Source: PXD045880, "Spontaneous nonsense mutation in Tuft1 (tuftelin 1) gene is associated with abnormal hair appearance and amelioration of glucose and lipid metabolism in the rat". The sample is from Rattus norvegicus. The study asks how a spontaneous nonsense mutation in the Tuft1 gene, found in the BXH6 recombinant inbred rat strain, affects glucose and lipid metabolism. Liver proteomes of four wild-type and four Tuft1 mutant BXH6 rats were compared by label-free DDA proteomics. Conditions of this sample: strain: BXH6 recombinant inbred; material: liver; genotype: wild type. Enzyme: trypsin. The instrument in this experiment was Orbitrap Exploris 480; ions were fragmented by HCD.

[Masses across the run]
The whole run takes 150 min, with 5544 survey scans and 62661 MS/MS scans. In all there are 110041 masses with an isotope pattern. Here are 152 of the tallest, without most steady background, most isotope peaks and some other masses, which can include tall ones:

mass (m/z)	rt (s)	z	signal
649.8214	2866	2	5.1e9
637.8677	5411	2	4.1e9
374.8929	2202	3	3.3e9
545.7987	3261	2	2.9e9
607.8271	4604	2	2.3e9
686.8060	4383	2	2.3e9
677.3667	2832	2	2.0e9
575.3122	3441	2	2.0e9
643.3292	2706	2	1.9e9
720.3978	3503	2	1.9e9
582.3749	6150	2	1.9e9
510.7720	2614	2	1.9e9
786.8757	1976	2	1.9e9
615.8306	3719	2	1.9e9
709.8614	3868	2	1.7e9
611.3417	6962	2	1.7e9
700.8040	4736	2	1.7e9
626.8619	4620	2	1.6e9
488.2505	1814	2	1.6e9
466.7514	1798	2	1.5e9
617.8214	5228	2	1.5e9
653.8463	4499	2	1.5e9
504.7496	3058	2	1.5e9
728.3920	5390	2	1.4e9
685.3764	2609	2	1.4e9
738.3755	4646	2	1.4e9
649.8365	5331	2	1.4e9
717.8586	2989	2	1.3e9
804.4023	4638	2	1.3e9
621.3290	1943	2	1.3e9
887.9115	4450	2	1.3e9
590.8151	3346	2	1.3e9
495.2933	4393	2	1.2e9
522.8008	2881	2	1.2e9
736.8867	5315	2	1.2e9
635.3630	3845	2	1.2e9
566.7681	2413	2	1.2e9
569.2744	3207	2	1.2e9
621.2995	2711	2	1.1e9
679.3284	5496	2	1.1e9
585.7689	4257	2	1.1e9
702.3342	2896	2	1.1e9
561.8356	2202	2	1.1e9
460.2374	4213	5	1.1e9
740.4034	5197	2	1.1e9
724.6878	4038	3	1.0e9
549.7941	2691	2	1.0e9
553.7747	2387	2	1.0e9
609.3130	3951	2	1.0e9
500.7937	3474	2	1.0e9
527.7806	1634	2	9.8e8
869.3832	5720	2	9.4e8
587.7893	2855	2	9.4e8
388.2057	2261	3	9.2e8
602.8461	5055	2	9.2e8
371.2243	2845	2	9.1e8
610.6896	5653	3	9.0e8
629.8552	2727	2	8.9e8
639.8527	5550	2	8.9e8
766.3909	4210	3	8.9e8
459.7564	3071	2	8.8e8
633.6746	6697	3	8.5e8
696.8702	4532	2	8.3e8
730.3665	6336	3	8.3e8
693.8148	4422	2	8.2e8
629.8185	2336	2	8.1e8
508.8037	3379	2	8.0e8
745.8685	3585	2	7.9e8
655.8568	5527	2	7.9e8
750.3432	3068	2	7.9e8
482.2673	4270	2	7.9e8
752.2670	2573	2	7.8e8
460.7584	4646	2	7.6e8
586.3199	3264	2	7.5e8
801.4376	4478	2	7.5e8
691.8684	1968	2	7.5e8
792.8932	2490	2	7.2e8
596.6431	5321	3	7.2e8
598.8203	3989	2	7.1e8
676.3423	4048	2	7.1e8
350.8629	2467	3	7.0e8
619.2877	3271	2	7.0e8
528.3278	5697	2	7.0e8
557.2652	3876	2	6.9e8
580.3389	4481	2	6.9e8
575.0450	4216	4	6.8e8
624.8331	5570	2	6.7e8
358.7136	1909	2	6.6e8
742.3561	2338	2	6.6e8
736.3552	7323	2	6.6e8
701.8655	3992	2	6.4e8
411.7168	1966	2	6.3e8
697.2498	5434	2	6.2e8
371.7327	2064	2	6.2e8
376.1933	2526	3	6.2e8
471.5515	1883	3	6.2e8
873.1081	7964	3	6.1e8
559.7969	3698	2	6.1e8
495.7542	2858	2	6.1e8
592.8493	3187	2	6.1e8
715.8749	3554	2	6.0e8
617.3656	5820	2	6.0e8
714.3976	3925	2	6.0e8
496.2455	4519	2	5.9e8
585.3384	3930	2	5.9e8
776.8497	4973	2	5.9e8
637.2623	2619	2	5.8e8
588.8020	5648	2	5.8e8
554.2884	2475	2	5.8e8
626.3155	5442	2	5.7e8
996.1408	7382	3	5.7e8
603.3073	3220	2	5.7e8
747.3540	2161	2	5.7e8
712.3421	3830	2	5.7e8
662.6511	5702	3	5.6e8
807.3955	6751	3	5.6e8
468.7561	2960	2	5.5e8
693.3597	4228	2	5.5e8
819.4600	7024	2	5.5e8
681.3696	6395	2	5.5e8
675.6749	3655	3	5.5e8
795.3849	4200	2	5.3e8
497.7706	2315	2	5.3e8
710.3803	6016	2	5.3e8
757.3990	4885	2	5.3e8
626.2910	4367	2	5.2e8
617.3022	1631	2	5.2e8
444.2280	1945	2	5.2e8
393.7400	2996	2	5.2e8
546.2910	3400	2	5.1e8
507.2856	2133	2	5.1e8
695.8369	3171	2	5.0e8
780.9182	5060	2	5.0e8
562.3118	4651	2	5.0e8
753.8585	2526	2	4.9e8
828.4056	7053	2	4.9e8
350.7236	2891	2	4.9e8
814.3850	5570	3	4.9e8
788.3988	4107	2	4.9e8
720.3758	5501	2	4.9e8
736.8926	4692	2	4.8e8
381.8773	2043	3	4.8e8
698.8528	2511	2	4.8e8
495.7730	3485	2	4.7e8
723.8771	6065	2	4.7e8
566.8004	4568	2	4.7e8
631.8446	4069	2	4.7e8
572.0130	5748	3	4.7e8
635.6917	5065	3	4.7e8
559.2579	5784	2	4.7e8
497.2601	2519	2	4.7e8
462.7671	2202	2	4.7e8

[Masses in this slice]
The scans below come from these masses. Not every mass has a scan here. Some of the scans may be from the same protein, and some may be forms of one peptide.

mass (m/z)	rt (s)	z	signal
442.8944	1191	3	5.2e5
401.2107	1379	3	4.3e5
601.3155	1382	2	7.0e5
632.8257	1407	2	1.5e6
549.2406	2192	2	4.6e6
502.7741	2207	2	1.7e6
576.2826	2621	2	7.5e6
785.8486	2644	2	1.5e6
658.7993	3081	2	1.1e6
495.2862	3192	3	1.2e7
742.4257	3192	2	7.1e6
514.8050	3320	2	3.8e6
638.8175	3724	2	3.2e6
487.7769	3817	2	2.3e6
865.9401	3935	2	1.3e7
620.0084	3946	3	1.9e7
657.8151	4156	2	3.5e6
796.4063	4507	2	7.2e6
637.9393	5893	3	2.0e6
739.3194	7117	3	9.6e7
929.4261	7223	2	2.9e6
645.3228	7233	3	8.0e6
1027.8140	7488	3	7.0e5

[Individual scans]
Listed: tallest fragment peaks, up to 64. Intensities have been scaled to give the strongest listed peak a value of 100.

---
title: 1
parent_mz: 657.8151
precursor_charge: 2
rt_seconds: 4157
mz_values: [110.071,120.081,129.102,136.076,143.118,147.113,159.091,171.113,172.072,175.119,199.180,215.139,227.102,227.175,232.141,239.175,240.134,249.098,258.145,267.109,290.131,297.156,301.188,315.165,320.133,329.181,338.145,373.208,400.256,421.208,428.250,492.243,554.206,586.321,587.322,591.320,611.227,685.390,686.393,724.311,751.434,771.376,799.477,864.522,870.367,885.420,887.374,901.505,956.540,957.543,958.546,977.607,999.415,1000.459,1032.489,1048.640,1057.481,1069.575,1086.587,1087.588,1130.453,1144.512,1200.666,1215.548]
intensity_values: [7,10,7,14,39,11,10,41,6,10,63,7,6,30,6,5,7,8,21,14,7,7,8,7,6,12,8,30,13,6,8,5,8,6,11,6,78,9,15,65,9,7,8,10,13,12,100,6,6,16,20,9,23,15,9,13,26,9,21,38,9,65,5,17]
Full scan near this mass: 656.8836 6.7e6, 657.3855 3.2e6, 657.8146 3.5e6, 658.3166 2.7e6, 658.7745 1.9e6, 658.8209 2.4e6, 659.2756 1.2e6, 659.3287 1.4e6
Putative peptide: VASGLYLGTC(mmts)ER
Confidence in the match: 0.99
From: Heparan sulfate proteoglycan 2 (Hspg2, F1LTJ5)
Fragment annotation:
175.119 → y1
554.206 → y4
611.227 → y5
724.311 → y6
887.374 → y7
1000.459 → y8
1057.481 → y9
1144.512 → y10
1215.548 → y11
171.113 → b2
258.145 → b3
315.165 → b4
428.250 → b5
240.134 → b3-H2O
297.156 → b4-H2O
686.393 → b7-H2O
143.118 → a2
400.256 → a5
329.181 → internal ASGL
421.208 → internal SGLY
136.076 → immonium Y
Probable co-eluting peptide: LLEGTIVNVPEK (2+), giving y1 147.113, b2 227.175, y3 373.208, y5 586.321, y6 685.390, y9 956.540

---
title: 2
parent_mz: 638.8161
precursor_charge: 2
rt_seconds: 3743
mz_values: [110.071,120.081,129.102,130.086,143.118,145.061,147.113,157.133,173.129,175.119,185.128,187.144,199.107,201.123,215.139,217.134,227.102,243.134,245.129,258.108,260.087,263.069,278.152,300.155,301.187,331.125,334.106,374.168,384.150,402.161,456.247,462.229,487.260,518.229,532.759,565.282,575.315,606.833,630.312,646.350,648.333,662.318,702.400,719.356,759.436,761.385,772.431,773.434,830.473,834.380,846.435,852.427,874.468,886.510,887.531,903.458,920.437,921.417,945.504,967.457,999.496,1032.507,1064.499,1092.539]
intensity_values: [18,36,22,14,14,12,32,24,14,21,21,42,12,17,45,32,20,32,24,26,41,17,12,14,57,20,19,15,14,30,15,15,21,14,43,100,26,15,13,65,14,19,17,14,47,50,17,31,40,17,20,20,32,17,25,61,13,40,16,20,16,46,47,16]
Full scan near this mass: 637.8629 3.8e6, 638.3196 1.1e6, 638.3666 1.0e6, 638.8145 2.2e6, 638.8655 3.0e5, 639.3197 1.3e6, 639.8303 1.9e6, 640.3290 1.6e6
Putative peptide: FPEGPTEQLMK
Confidence in the match: 0.99
From: Bifunctional epoxide hydrolase 2 (Ephx2, P80299)
Fragment annotation:
147.113 → y1
278.152 → y2
648.333 → y5
846.435 → y7
903.458 → y8
1032.507 → y9
565.282 → y10^2+
245.129 → b2
374.168 → b3
999.496 → b9
129.102 → y1-H2O
130.086 → y1-NH3
217.134 → a2
630.312 → p-NH3^2+
120.081 → immonium F
Probable co-eluting peptide: LADM(ox)ALALESAR (2+), giving y1 175.119, b2 185.128, b3 300.155, y4 462.229, b5 518.229, y5 575.315, y6 646.350, y7 759.436, y8 830.473, y10 1092.539

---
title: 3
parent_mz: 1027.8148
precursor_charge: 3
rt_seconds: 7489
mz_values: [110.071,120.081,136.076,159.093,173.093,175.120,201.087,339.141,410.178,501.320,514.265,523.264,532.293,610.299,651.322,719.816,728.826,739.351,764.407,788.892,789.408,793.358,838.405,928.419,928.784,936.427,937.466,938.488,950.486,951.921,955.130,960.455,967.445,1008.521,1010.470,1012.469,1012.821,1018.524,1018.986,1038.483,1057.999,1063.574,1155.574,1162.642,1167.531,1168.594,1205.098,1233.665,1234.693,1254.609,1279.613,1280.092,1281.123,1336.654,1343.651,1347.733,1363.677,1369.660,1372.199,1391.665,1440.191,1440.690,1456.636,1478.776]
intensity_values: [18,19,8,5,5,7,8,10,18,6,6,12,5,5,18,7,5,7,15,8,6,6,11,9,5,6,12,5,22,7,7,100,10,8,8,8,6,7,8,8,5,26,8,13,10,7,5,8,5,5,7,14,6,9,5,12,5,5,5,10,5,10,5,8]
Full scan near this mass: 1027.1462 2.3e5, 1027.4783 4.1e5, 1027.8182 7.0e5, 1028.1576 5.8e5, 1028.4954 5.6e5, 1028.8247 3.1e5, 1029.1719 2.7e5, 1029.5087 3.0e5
Putative peptide: SNHALSEVEAESDSFMNAVLWLHTHLGS
Confidence in the match: 0.99
From: Acylamino-acid-releasing enzyme (Apeh, P13676)
Fragment annotation:
514.265 → y5
651.322 → y6
764.407 → y7
950.486 → y8
1063.574 → y9
532.293 → y9^2+
1162.642 → y10
1233.665 → y11
1347.733 → y12
1478.776 → y13
1057.999 → y19^2+
1280.092 → y23^2+
1336.654 → y24^2+
1440.690 → y26^2+
339.141 → b3
410.178 → b4
523.264 → b5
610.299 → b6
739.351 → b7
838.405 → b8
967.445 → b9
1038.483 → b10
1167.531 → b11
1456.636 → b14
728.826 → b14^2+
719.816 → b14-H2O^2+
793.358 → b15-H2O^2+
173.093 → internal EA-CO
201.087 → internal EA
110.071 → immonium H
120.081 → immonium F
159.093 → immonium W

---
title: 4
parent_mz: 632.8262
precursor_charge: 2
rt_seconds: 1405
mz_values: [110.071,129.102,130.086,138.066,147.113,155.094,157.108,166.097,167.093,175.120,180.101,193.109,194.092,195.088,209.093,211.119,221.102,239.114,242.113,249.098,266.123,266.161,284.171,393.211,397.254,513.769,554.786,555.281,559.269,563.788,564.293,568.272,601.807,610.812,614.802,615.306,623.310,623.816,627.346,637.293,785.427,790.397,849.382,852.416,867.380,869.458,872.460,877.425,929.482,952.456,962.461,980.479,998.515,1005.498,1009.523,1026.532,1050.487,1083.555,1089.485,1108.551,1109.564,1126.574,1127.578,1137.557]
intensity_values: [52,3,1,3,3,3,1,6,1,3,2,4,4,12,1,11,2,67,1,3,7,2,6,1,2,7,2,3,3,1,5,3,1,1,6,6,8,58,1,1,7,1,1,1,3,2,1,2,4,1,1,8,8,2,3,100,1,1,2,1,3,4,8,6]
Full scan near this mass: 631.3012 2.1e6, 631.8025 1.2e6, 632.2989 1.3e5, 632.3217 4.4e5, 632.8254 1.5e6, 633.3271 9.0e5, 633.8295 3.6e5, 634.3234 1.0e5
Putative peptide: HTPGSPTNLANR
Confidence in the match: 0.95
From: Heparan sulfate proteoglycan 2 (Hspg2, F1LTJ5)
Fragment annotation:
175.120 → y1
785.427 → y7
872.460 → y8
929.482 → y9
1026.532 → y10
513.769 → y10^2+
1127.578 → y11
564.293 → y11^2+
239.114 → b2
157.108 → y1-H2O
1109.564 → y11-H2O
221.102 → b2-H2O
211.119 → a2
623.816 → p-H2O^2+
242.113 → internal PGS
110.071 → immonium H

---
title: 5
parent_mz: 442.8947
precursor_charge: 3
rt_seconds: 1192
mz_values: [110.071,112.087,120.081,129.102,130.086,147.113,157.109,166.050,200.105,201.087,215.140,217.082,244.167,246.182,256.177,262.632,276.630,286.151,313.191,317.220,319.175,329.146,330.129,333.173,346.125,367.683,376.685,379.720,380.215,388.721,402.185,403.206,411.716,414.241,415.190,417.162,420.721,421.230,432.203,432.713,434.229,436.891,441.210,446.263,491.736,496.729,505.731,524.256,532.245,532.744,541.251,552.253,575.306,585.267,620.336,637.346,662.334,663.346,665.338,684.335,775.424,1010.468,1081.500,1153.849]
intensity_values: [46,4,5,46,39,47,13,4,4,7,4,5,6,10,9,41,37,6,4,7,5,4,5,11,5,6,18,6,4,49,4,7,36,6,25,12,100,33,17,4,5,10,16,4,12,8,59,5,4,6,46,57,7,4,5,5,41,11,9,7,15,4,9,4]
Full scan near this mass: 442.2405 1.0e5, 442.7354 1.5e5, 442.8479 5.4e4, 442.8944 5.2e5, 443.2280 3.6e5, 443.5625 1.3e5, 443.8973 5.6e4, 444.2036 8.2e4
Putative peptide: REEHLSEEAVK
Confidence in the match: 0.99
From: Aftiphilin (Aftph, A0A8I5ZX25)
Fragment annotation:
147.113 → y1
246.182 → y2
317.220 → y3
446.263 → y4
575.306 → y5
662.334 → y6
775.424 → y7
286.151 → b2
415.190 → b3
552.253 → b4
276.630 → b4^2+
665.338 → b5
333.173 → b5^2+
376.685 → b6^2+
441.210 → b7^2+
1010.468 → b8
505.731 → b8^2+
1081.500 → b9
541.251 → b9^2+
129.102 → y1-H2O
130.086 → y1-NH3
367.683 → b6-H2O^2+
432.203 → b7-H2O^2+
496.729 → b8-H2O^2+
532.245 → b9-H2O^2+
532.744 → b9-NH3^2+
524.256 → a4
637.346 → a5
436.891 → p-H2O^3+
201.087 → internal EA
217.082 → internal SE
330.129 → internal EEA
346.125 → internal SEE
417.162 → internal SEEA
110.071 → immonium H
112.087 → immonium R-NH3

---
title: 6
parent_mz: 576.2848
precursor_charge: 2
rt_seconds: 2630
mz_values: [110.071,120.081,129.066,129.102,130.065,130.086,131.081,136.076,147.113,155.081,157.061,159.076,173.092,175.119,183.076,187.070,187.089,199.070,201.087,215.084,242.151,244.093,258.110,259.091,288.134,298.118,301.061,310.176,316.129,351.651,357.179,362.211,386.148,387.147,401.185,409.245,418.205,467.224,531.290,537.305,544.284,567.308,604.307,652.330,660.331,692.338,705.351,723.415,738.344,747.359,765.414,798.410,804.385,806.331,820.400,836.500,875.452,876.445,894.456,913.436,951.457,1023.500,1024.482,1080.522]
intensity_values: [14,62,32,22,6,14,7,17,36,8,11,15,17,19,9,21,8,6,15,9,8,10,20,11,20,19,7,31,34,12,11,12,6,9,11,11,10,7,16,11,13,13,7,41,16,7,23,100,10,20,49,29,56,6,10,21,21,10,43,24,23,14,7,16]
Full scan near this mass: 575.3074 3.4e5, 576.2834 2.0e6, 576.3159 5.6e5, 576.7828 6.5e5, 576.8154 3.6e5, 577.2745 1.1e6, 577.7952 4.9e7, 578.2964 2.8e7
Putative peptide: AGEELDQVYK
Confidence in the match: 0.99
From: Carotenoid-cleaving dioxygenase, mitochondrial (Bco2, A3KN98)
Fragment annotation:
147.113 → y1
310.176 → y2
409.245 → y3
537.305 → y4
652.330 → y5
765.414 → y6
894.456 → y7
1023.500 → y8
1080.522 → y9
129.066 → b2
258.110 → b3
387.147 → b4
129.102 → y1-H2O
130.086 → y1-NH3
876.445 → y7-H2O
357.179 → internal LDQ
136.076 → immonium Y

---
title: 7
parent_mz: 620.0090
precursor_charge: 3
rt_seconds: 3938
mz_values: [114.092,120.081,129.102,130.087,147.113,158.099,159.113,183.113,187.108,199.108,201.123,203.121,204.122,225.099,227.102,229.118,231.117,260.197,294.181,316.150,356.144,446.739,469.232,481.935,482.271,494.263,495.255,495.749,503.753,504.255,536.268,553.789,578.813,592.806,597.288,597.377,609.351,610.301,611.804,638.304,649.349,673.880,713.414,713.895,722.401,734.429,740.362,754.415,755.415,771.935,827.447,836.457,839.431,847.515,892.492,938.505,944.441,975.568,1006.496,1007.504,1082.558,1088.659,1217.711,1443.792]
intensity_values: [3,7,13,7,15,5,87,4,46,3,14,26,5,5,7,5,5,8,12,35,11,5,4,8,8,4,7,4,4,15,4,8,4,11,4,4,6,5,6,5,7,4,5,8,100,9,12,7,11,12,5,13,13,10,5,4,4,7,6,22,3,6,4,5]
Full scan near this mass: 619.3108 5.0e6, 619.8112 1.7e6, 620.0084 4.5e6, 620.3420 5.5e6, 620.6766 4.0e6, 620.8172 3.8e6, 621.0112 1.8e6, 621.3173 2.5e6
Putative peptide: SVEVPEELQLHSHLLK
Confidence in the match: 0.99
From: 2-oxoadipate dehydrogenase complex component E1 (Dhtkd1, Q4KLP0)
Fragment annotation:
147.113 → y1
260.197 → y2
597.377 → y5
734.429 → y6
847.515 → y7
975.568 → y8
1088.659 → y9
609.351 → y10^2+
673.880 → y11^2+
1443.792 → y12
722.401 → y12^2+
771.935 → y13^2+
836.457 → y14^2+
187.108 → b2
316.150 → b3
129.102 → y1-H2O
130.087 → y1-NH3
713.895 → y12-NH3^2+
827.447 → y14-H2O^2+
494.263 → b5-H2O
159.113 → a2
199.108 → internal PE-CO
201.123 → internal VE-CO
225.099 → internal HS
227.102 → internal PE
229.118 → internal VE
356.144 → internal PEE
469.232 → internal PEEL
597.288 → internal PEELQ
Probable co-eluting peptide: GTGSVVGELMYK (2+), giving y6 740.362, y7 839.431, y8 938.505, y10 1082.558

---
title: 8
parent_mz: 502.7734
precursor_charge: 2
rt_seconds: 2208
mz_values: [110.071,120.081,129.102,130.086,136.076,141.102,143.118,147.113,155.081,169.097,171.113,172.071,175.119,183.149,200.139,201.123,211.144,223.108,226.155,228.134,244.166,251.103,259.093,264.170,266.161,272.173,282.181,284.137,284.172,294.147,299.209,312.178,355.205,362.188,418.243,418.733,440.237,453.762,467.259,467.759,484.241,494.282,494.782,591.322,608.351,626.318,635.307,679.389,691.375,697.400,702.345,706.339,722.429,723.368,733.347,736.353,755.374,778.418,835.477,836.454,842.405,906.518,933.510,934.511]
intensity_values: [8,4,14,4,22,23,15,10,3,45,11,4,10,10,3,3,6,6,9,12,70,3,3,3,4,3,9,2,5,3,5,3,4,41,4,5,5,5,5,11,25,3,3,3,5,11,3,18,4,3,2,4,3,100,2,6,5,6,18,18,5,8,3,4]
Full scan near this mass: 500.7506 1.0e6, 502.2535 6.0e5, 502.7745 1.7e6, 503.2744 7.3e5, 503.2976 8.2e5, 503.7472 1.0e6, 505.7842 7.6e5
Putative peptide: APLPWQHR
Confidence in the match: 0.99
From: Heparan sulfate proteoglycan 2 (Hspg2, F1LTJ5)
Fragment annotation:
175.119 → y1
312.178 → y2
440.237 → y3
626.318 → y4
723.368 → y5
362.188 → y5^2+
836.454 → y6
418.733 → y6^2+
933.510 → y7
467.259 → y7^2+
169.097 → b2
282.181 → b3
706.339 → y5-NH3
264.170 → b3-H2O
141.102 → a2
183.149 → internal PL-CO
211.144 → internal PL
284.137 → internal PW
110.071 → immonium H

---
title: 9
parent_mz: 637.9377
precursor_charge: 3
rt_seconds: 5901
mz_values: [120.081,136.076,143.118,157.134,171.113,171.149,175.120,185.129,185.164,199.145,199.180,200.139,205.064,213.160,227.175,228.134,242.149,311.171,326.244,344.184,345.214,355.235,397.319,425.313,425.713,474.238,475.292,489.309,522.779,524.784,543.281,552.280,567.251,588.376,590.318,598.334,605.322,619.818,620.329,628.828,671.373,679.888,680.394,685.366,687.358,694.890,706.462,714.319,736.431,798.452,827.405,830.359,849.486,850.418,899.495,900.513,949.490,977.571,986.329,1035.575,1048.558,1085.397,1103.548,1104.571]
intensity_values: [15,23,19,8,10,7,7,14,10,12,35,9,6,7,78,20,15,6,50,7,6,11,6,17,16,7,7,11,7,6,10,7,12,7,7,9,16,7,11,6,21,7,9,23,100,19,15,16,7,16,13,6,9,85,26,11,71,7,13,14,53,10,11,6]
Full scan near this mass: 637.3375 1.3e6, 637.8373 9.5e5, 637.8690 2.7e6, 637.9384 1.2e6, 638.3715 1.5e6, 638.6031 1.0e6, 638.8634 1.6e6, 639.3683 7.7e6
Putative peptide: HDGSEPC(mmts)VDVLFGDGYR
Confidence in the match: 0.90
From: Large ribosomal subunit protein mL53 (Mrpl53, B2RYW4)
Fragment annotation:
175.120 → y1
567.251 → y5
714.319 → y6
827.405 → y7
830.359 → y15^2+
986.329 → b9
1085.397 → b10
120.081 → immonium F
136.076 → immonium Y

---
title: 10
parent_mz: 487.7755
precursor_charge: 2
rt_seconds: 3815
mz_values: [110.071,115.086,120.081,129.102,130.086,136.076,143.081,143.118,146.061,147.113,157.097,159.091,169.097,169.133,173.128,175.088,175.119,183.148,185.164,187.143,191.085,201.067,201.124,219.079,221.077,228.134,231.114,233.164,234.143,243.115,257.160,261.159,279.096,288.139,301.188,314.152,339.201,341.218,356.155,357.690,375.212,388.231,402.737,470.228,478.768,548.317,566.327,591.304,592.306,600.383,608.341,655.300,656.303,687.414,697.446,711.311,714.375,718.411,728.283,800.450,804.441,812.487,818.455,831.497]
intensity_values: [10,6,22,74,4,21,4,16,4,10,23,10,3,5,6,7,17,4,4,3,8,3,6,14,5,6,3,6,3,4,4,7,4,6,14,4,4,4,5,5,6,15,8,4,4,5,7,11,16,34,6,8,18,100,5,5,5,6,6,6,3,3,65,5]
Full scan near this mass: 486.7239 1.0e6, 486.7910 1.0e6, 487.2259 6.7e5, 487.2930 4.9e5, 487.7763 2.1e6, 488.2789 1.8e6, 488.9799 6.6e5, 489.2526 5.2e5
Putative peptide: GVMSLVNVR
Confidence in the match: 0.75
Alternatives: none of these [0.25]
From: Ankyrin repeat and FYVE domain containing 1 (Ankfy1, A0A8I5Y6Q8), if the peptide is right
Fragment annotation:
175.119 → y1
388.231 → y3
600.383 → y5
687.414 → y6
818.455 → y7
157.097 → b2
288.139 → b3
257.160 → y2-NH3
800.450 → y7-H2O
129.102 → a2
478.768 → p-H2O^2+
173.128 → internal SL-CO
191.085 → internal MS-CO
201.067 → internal MS-H2O
201.124 → internal SL
219.079 → internal MS

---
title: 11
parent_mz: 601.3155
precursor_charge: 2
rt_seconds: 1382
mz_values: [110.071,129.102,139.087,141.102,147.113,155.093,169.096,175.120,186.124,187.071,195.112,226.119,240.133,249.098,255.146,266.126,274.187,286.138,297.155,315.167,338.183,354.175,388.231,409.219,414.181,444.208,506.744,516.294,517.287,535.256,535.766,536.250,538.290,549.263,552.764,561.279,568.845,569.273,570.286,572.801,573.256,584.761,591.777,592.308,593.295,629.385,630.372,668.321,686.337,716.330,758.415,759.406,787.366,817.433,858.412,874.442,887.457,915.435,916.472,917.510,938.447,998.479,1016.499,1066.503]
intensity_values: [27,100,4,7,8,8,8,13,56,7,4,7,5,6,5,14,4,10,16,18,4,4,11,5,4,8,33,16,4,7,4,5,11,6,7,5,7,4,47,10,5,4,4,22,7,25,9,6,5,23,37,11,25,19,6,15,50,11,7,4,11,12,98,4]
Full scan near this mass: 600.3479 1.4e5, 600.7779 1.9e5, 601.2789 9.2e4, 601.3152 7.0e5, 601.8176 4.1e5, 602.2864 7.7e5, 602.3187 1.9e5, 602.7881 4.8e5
Putative peptide: GKEEELQNVR
Confidence in the match: 0.99
From: GRIP1-associated protein 1 (Gripap1, Q9JHZ4)
Fragment annotation:
175.120 → y1
274.187 → y2
388.231 → y3
516.294 → y4
758.415 → y6
887.457 → y7
1016.499 → y8
572.801 → y9^2+
186.124 → b2
315.167 → b3
444.208 → b4
573.256 → b5
686.337 → b6
998.479 → y8-H2O
169.096 → b2-NH3
297.155 → b3-H2O
668.321 → b6-H2O
592.308 → p-H2O^2+

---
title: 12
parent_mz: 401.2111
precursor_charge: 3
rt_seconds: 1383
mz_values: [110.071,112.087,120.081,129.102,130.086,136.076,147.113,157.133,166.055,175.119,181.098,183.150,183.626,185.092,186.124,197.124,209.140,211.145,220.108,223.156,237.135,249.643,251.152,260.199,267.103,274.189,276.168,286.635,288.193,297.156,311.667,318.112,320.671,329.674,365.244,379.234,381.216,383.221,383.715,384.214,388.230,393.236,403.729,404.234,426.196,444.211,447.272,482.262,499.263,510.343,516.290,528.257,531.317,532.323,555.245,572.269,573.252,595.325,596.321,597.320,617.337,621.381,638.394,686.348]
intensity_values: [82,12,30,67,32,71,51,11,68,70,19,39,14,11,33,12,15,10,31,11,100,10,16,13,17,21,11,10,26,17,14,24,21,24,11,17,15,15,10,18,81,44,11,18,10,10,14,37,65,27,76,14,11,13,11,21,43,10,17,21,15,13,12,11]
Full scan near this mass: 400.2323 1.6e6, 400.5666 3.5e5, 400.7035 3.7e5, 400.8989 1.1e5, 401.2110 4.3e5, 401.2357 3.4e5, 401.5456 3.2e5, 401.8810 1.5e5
Same neutral mass as scan 11, at another charge and at about the same time. The peaks in common include that scan's b2, b4, b5, b6, y1, y2, y3 and y4.
Putative peptide: GKEEELQNVR
Confidence in the match: 0.99
From: GRIP1-associated protein 1 (Gripap1, Q9JHZ4)
Fragment annotation:
175.119 → y1
274.189 → y2
388.230 → y3
516.290 → y4
186.124 → b2
444.211 → b4
573.252 → b5
686.348 → b6
499.263 → y4-NH3
297.156 → b3-H2O
426.196 → b4-H2O
555.245 → b5-H2O
112.087 → immonium R-NH3

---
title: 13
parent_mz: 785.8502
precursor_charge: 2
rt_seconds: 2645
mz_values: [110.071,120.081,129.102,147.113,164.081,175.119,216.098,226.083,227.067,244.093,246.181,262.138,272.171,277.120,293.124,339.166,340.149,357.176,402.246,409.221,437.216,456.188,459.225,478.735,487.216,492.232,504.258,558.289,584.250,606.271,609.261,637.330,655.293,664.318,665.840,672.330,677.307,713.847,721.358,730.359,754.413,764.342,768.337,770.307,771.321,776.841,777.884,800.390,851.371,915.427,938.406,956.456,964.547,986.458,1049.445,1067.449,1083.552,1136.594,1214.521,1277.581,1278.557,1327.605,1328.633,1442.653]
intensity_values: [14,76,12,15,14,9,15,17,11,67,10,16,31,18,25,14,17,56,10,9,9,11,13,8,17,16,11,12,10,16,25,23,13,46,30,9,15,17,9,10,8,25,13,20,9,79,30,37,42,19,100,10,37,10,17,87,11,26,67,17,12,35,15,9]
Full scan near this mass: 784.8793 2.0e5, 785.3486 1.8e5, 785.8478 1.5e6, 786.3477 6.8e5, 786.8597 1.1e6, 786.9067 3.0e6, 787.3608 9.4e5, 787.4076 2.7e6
Putative peptide: QDLFESSSANTEDK
Confidence in the match: 0.99
From: Protein phosphatase 6, regulatory subunit 3 (Ppp6r3, A0ABK0LZ23)
Fragment annotation:
147.113 → y1
262.138 → y2
492.232 → y4
606.271 → y5
677.307 → y6
764.342 → y7
851.371 → y8
938.406 → y9
1067.449 → y10
1214.521 → y11
1327.605 → y12
1442.653 → y13
244.093 → b2
357.176 → b3
129.102 → y1-H2O
1049.445 → y10-H2O
655.293 → y12-H2O^2+
226.083 → b2-H2O
227.067 → b2-NH3
339.166 → b3-H2O
340.149 → b3-NH3
487.216 → b4-NH3
216.098 → a2
776.841 → p-H2O^2+
277.120 → internal FE
120.081 → immonium F

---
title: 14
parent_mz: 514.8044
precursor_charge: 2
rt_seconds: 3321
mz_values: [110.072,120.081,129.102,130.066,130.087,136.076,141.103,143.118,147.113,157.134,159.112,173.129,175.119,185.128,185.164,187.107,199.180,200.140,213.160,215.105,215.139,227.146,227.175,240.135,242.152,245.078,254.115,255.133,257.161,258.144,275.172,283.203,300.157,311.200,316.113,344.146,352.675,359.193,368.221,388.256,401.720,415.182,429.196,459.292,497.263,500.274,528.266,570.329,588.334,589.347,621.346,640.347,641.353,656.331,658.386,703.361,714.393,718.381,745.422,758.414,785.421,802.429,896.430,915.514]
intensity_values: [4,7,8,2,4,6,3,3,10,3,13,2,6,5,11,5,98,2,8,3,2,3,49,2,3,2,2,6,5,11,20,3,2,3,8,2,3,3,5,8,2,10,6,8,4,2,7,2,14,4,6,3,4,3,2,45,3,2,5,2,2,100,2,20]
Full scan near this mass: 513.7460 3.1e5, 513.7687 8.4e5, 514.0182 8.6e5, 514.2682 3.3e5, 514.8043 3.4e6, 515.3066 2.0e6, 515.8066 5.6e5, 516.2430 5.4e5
Putative peptide: LLVDEAIQK
Confidence in the match: 0.99
From: Serine--tRNA ligase, cytoplasmic (Sars1, Q6P799)
Fragment annotation:
147.113 → y1
275.172 → y2
388.256 → y3
459.292 → y4
588.334 → y5
703.361 → y6
802.429 → y7
401.720 → y7^2+
915.514 → y8
227.175 → b2
641.353 → b6
129.102 → y1-H2O
130.087 → y1-NH3
257.161 → y2-H2O
258.144 → y2-NH3
570.329 → y5-H2O
199.180 → a2
157.134 → internal AI-CO
185.128 → internal AI
185.164 → internal LV-CO
187.107 → internal VD-CO
213.160 → internal LV
215.105 → internal VD
245.078 → internal DE
316.113 → internal DEA
344.146 → internal VDE
415.182 → internal VDEA
429.196 → internal DEAI

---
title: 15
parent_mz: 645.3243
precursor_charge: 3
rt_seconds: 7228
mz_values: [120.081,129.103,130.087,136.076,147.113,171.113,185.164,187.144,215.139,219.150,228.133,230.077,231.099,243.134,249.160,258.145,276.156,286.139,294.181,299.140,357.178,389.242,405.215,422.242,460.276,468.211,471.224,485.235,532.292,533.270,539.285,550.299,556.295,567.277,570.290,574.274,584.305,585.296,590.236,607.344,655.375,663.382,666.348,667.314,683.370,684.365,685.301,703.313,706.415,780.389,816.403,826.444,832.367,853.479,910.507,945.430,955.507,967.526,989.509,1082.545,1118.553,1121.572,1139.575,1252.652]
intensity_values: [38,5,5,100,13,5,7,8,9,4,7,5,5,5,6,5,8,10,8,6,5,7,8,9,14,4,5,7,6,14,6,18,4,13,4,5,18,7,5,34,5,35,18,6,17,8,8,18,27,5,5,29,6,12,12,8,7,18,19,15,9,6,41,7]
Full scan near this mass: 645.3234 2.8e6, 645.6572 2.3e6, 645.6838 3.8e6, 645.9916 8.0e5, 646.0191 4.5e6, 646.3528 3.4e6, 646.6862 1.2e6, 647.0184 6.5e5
Putative peptide: ITTEEEIEYYIQQFK
Confidence in the match: 0.99
From: Bifunctional epoxide hydrolase 2 (Ephx2, P80299)
Fragment annotation:
147.113 → y1
294.181 → y2
422.242 → y3
550.299 → y4
663.382 → y5
826.444 → y6
989.509 → y7
1118.553 → y8
215.139 → b2
574.274 → b5
703.313 → b6
816.403 → b7
129.103 → y1-H2O
130.087 → y1-NH3
405.215 → y3-NH3
532.292 → y4-H2O
533.270 → y4-NH3
685.301 → b6-H2O
187.144 → a2
231.099 → internal TE
243.134 → internal EI
120.081 → immonium F
136.076 → immonium Y

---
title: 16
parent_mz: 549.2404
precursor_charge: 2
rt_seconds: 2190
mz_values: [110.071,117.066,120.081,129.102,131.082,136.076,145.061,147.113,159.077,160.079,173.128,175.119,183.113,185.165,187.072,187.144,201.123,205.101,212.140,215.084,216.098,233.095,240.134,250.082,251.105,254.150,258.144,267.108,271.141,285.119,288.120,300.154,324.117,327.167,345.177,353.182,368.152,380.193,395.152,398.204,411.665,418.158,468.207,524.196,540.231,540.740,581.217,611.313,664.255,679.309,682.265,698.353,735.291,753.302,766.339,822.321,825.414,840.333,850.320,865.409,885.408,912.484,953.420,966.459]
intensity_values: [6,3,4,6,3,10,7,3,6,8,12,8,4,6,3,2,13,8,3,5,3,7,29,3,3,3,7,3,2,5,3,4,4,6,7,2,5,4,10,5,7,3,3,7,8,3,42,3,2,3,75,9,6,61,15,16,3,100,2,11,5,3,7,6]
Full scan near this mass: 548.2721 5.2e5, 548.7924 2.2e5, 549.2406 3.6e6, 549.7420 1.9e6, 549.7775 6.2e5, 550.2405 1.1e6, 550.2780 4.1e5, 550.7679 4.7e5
Putative peptide: GSLSATGEAC(mmts)R
Confidence in the match: 0.99
From: Heparan sulfate proteoglycan 2 (Hspg2, F1LTJ5)
Fragment annotation:
175.119 → y1
324.117 → y2
395.152 → y3
524.196 → y4
581.217 → y5
682.265 → y6
753.302 → y7
840.333 → y8
953.420 → y9
145.061 → b2
258.144 → b3
345.177 → b4
664.255 → y6-H2O
735.291 → y7-H2O
368.152 → y7-H2O^2+
822.321 → y8-H2O
411.665 → y8-H2O^2+
468.207 → y9-H2O^2+
240.134 → b3-H2O
327.167 → b4-H2O
398.204 → b5-H2O
117.066 → a2
540.231 → p-H2O^2+
131.082 → internal SA-CO
159.077 → internal SA
173.128 → internal SL-CO
183.113 → internal SL-H2O
187.072 → internal GE
201.123 → internal SL
288.120 → internal TGE

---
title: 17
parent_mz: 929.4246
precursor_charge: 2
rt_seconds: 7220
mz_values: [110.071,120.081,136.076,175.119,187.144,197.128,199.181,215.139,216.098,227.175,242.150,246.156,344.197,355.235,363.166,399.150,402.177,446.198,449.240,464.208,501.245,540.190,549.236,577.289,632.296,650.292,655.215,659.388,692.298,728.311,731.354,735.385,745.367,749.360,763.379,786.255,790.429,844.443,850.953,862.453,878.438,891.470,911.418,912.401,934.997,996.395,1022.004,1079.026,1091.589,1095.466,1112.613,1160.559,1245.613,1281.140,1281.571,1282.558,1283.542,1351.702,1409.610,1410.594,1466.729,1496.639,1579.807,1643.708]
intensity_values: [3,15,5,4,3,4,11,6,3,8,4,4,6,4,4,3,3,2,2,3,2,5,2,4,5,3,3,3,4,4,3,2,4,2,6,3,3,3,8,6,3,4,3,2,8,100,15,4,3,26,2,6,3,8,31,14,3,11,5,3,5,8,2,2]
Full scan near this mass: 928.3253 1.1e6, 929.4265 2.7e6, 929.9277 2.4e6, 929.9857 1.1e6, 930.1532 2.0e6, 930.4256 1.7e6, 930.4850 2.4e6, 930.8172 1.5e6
Putative peptide: ITFSQWVPLMDESC(mmts)R
Confidence in the match: 0.99
From: Bifunctional epoxide hydrolase 2 (Ephx2, P80299)
Fragment annotation:
175.119 → y1
540.190 → y4
655.215 → y5
786.255 → y6
996.395 → y8
1095.466 → y9
1409.610 → y11
1496.639 → y12
1643.708 → y13
215.139 → b2
449.240 → b4
763.379 → b6
862.453 → b7
197.128 → b2-H2O
344.197 → b3-H2O
745.367 → b6-H2O
844.443 → b7-H2O
187.144 → a2
735.385 → a6
216.098 → internal SQ
363.166 → internal FSQ
402.177 → internal SQW
501.245 → internal SQWV
120.081 → immonium F

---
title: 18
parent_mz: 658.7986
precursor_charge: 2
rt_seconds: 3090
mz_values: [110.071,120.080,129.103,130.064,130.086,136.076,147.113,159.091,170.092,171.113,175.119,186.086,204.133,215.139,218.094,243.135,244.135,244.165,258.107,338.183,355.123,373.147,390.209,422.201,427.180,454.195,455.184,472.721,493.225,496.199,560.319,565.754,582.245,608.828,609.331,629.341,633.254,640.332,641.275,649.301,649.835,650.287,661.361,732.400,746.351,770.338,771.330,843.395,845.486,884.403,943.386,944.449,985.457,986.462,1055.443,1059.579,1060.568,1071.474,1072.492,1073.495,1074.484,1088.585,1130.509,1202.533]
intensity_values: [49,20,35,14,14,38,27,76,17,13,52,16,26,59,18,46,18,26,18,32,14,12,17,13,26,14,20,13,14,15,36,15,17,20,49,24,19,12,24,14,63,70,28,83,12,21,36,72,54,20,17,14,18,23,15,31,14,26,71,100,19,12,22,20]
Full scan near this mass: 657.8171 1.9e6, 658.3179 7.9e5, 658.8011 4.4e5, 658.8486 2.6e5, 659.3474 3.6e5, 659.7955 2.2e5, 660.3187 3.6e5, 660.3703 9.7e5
Putative peptide: WGETPLHTAC(mmts)R
Confidence in the match: 0.99
From: Ankyrin repeat and FYVE domain containing 1 (Ankfy1, A0A8I5Y6Q8)
Fragment annotation:
175.119 → y1
496.199 → y4
633.254 → y5
746.351 → y6
843.395 → y7
422.201 → y7^2+
944.449 → y8
472.721 → y8^2+
1073.495 → y9
1130.509 → y10
565.754 → y10^2+
373.147 → b3
650.287 → p-NH3^2+
110.071 → immonium H
159.091 → immonium W
Probable co-eluting peptide: QEDVIATANLSR (2+), giving b2 258.107, y6 661.361, y7 732.400, y8 845.486, y10 1059.579

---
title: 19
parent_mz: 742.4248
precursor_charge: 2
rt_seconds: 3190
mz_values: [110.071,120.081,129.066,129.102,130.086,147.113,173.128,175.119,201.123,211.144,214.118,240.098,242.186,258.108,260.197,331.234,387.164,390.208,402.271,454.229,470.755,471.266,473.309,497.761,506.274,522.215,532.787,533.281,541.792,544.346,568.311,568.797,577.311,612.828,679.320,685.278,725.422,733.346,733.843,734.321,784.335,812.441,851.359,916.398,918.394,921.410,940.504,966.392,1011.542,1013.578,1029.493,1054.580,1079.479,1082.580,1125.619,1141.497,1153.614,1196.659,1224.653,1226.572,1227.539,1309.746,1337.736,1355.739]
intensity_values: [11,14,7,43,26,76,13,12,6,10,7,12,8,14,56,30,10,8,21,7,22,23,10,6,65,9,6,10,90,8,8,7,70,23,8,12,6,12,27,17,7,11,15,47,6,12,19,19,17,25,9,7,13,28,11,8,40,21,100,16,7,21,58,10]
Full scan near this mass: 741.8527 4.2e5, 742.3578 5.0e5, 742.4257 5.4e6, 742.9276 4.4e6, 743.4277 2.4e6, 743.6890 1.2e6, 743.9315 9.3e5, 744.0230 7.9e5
Putative peptide: SINRPMLQAAAALK
Confidence in the match: 0.99
From: Bifunctional epoxide hydrolase 2 (Ephx2, P80299)
Fragment annotation:
147.113 → y1
260.197 → y2
331.234 → y3
402.271 → y4
473.309 → y5
544.346 → y6
1013.578 → y10
201.123 → b2
471.266 → b4
812.441 → b7
940.504 → b8
470.755 → b8^2+
1011.542 → b9
506.274 → b9^2+
1082.580 → b10
541.792 → b10^2+
1153.614 → b11
577.311 → b11^2+
1224.653 → b12
612.828 → b12^2+
1337.736 → b13
129.102 → y1-H2O
130.086 → y1-NH3
242.186 → y2-H2O
497.761 → b9-NH3^2+
532.787 → b10-H2O^2+
533.281 → b10-NH3^2+
568.797 → b11-NH3^2+
173.128 → a2
1054.580 → a10
1125.619 → a11
1196.659 → a12
1309.746 → a13
214.118 → internal AAA

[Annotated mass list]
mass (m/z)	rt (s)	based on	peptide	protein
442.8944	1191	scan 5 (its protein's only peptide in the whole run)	REEHLSEEAVK	Aftph (rests on one peptide)
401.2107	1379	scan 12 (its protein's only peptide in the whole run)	GKEEELQNVR	Gripap1 (rests on one peptide)
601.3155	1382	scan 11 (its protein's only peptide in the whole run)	GKEEELQNVR	Gripap1 (rests on one peptide)
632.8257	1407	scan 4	HTPGSPTNLANR	Hspg2
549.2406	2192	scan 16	GSLSATGEAC(mmts)R	Hspg2
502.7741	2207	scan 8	APLPWQHR	Hspg2
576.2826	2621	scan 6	AGEELDQVYK	Bco2
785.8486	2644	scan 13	QDLFESSSANTEDK	Ppp6r3
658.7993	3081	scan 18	WGETPLHTAC(mmts)R	Ankfy1
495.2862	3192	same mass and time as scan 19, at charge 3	SINRPMLQAAAALK	Ephx2
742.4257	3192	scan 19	SINRPMLQAAAALK	Ephx2
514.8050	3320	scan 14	LLVDEAIQK	Sars1
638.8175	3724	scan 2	FPEGPTEQLMK	Ephx2
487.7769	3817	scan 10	GVMSLVNVR (uncertain)	Ankfy1, if the peptide is right
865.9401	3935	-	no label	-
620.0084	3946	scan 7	SVEVPEELQLHSHLLK	Dhtkd1
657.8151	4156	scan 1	VASGLYLGTC(mmts)ER	Hspg2
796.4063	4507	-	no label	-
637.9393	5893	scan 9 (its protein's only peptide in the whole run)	HDGSEPC(mmts)VDVLFGDGYR	Mrpl53 (rests on one peptide)
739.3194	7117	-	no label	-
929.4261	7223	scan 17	ITFSQWVPLMDESC(mmts)R	Ephx2
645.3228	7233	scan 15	ITTEEEIEYYIQQFK	Ephx2
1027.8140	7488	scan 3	SNHALSEVEAESDSFMNAVLWLHTHLGS	Apeh

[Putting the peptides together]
- Scans 1, 4, 8 and 16: 4 peptides of Heparan sulfate proteoglycan 2 (Hspg2, F1LTJ5). These scans cover residues 899-909, 1163-1174, 3262-3269 and 3726-3737 of its 4408 residues.
- Scans 2, 15, 17 and 19: 4 peptides of Bifunctional epoxide hydrolase 2 (Ephx2, P80299). These scans cover residues 45-55, 58-72, 100-113 and 440-454 of its 554 residues.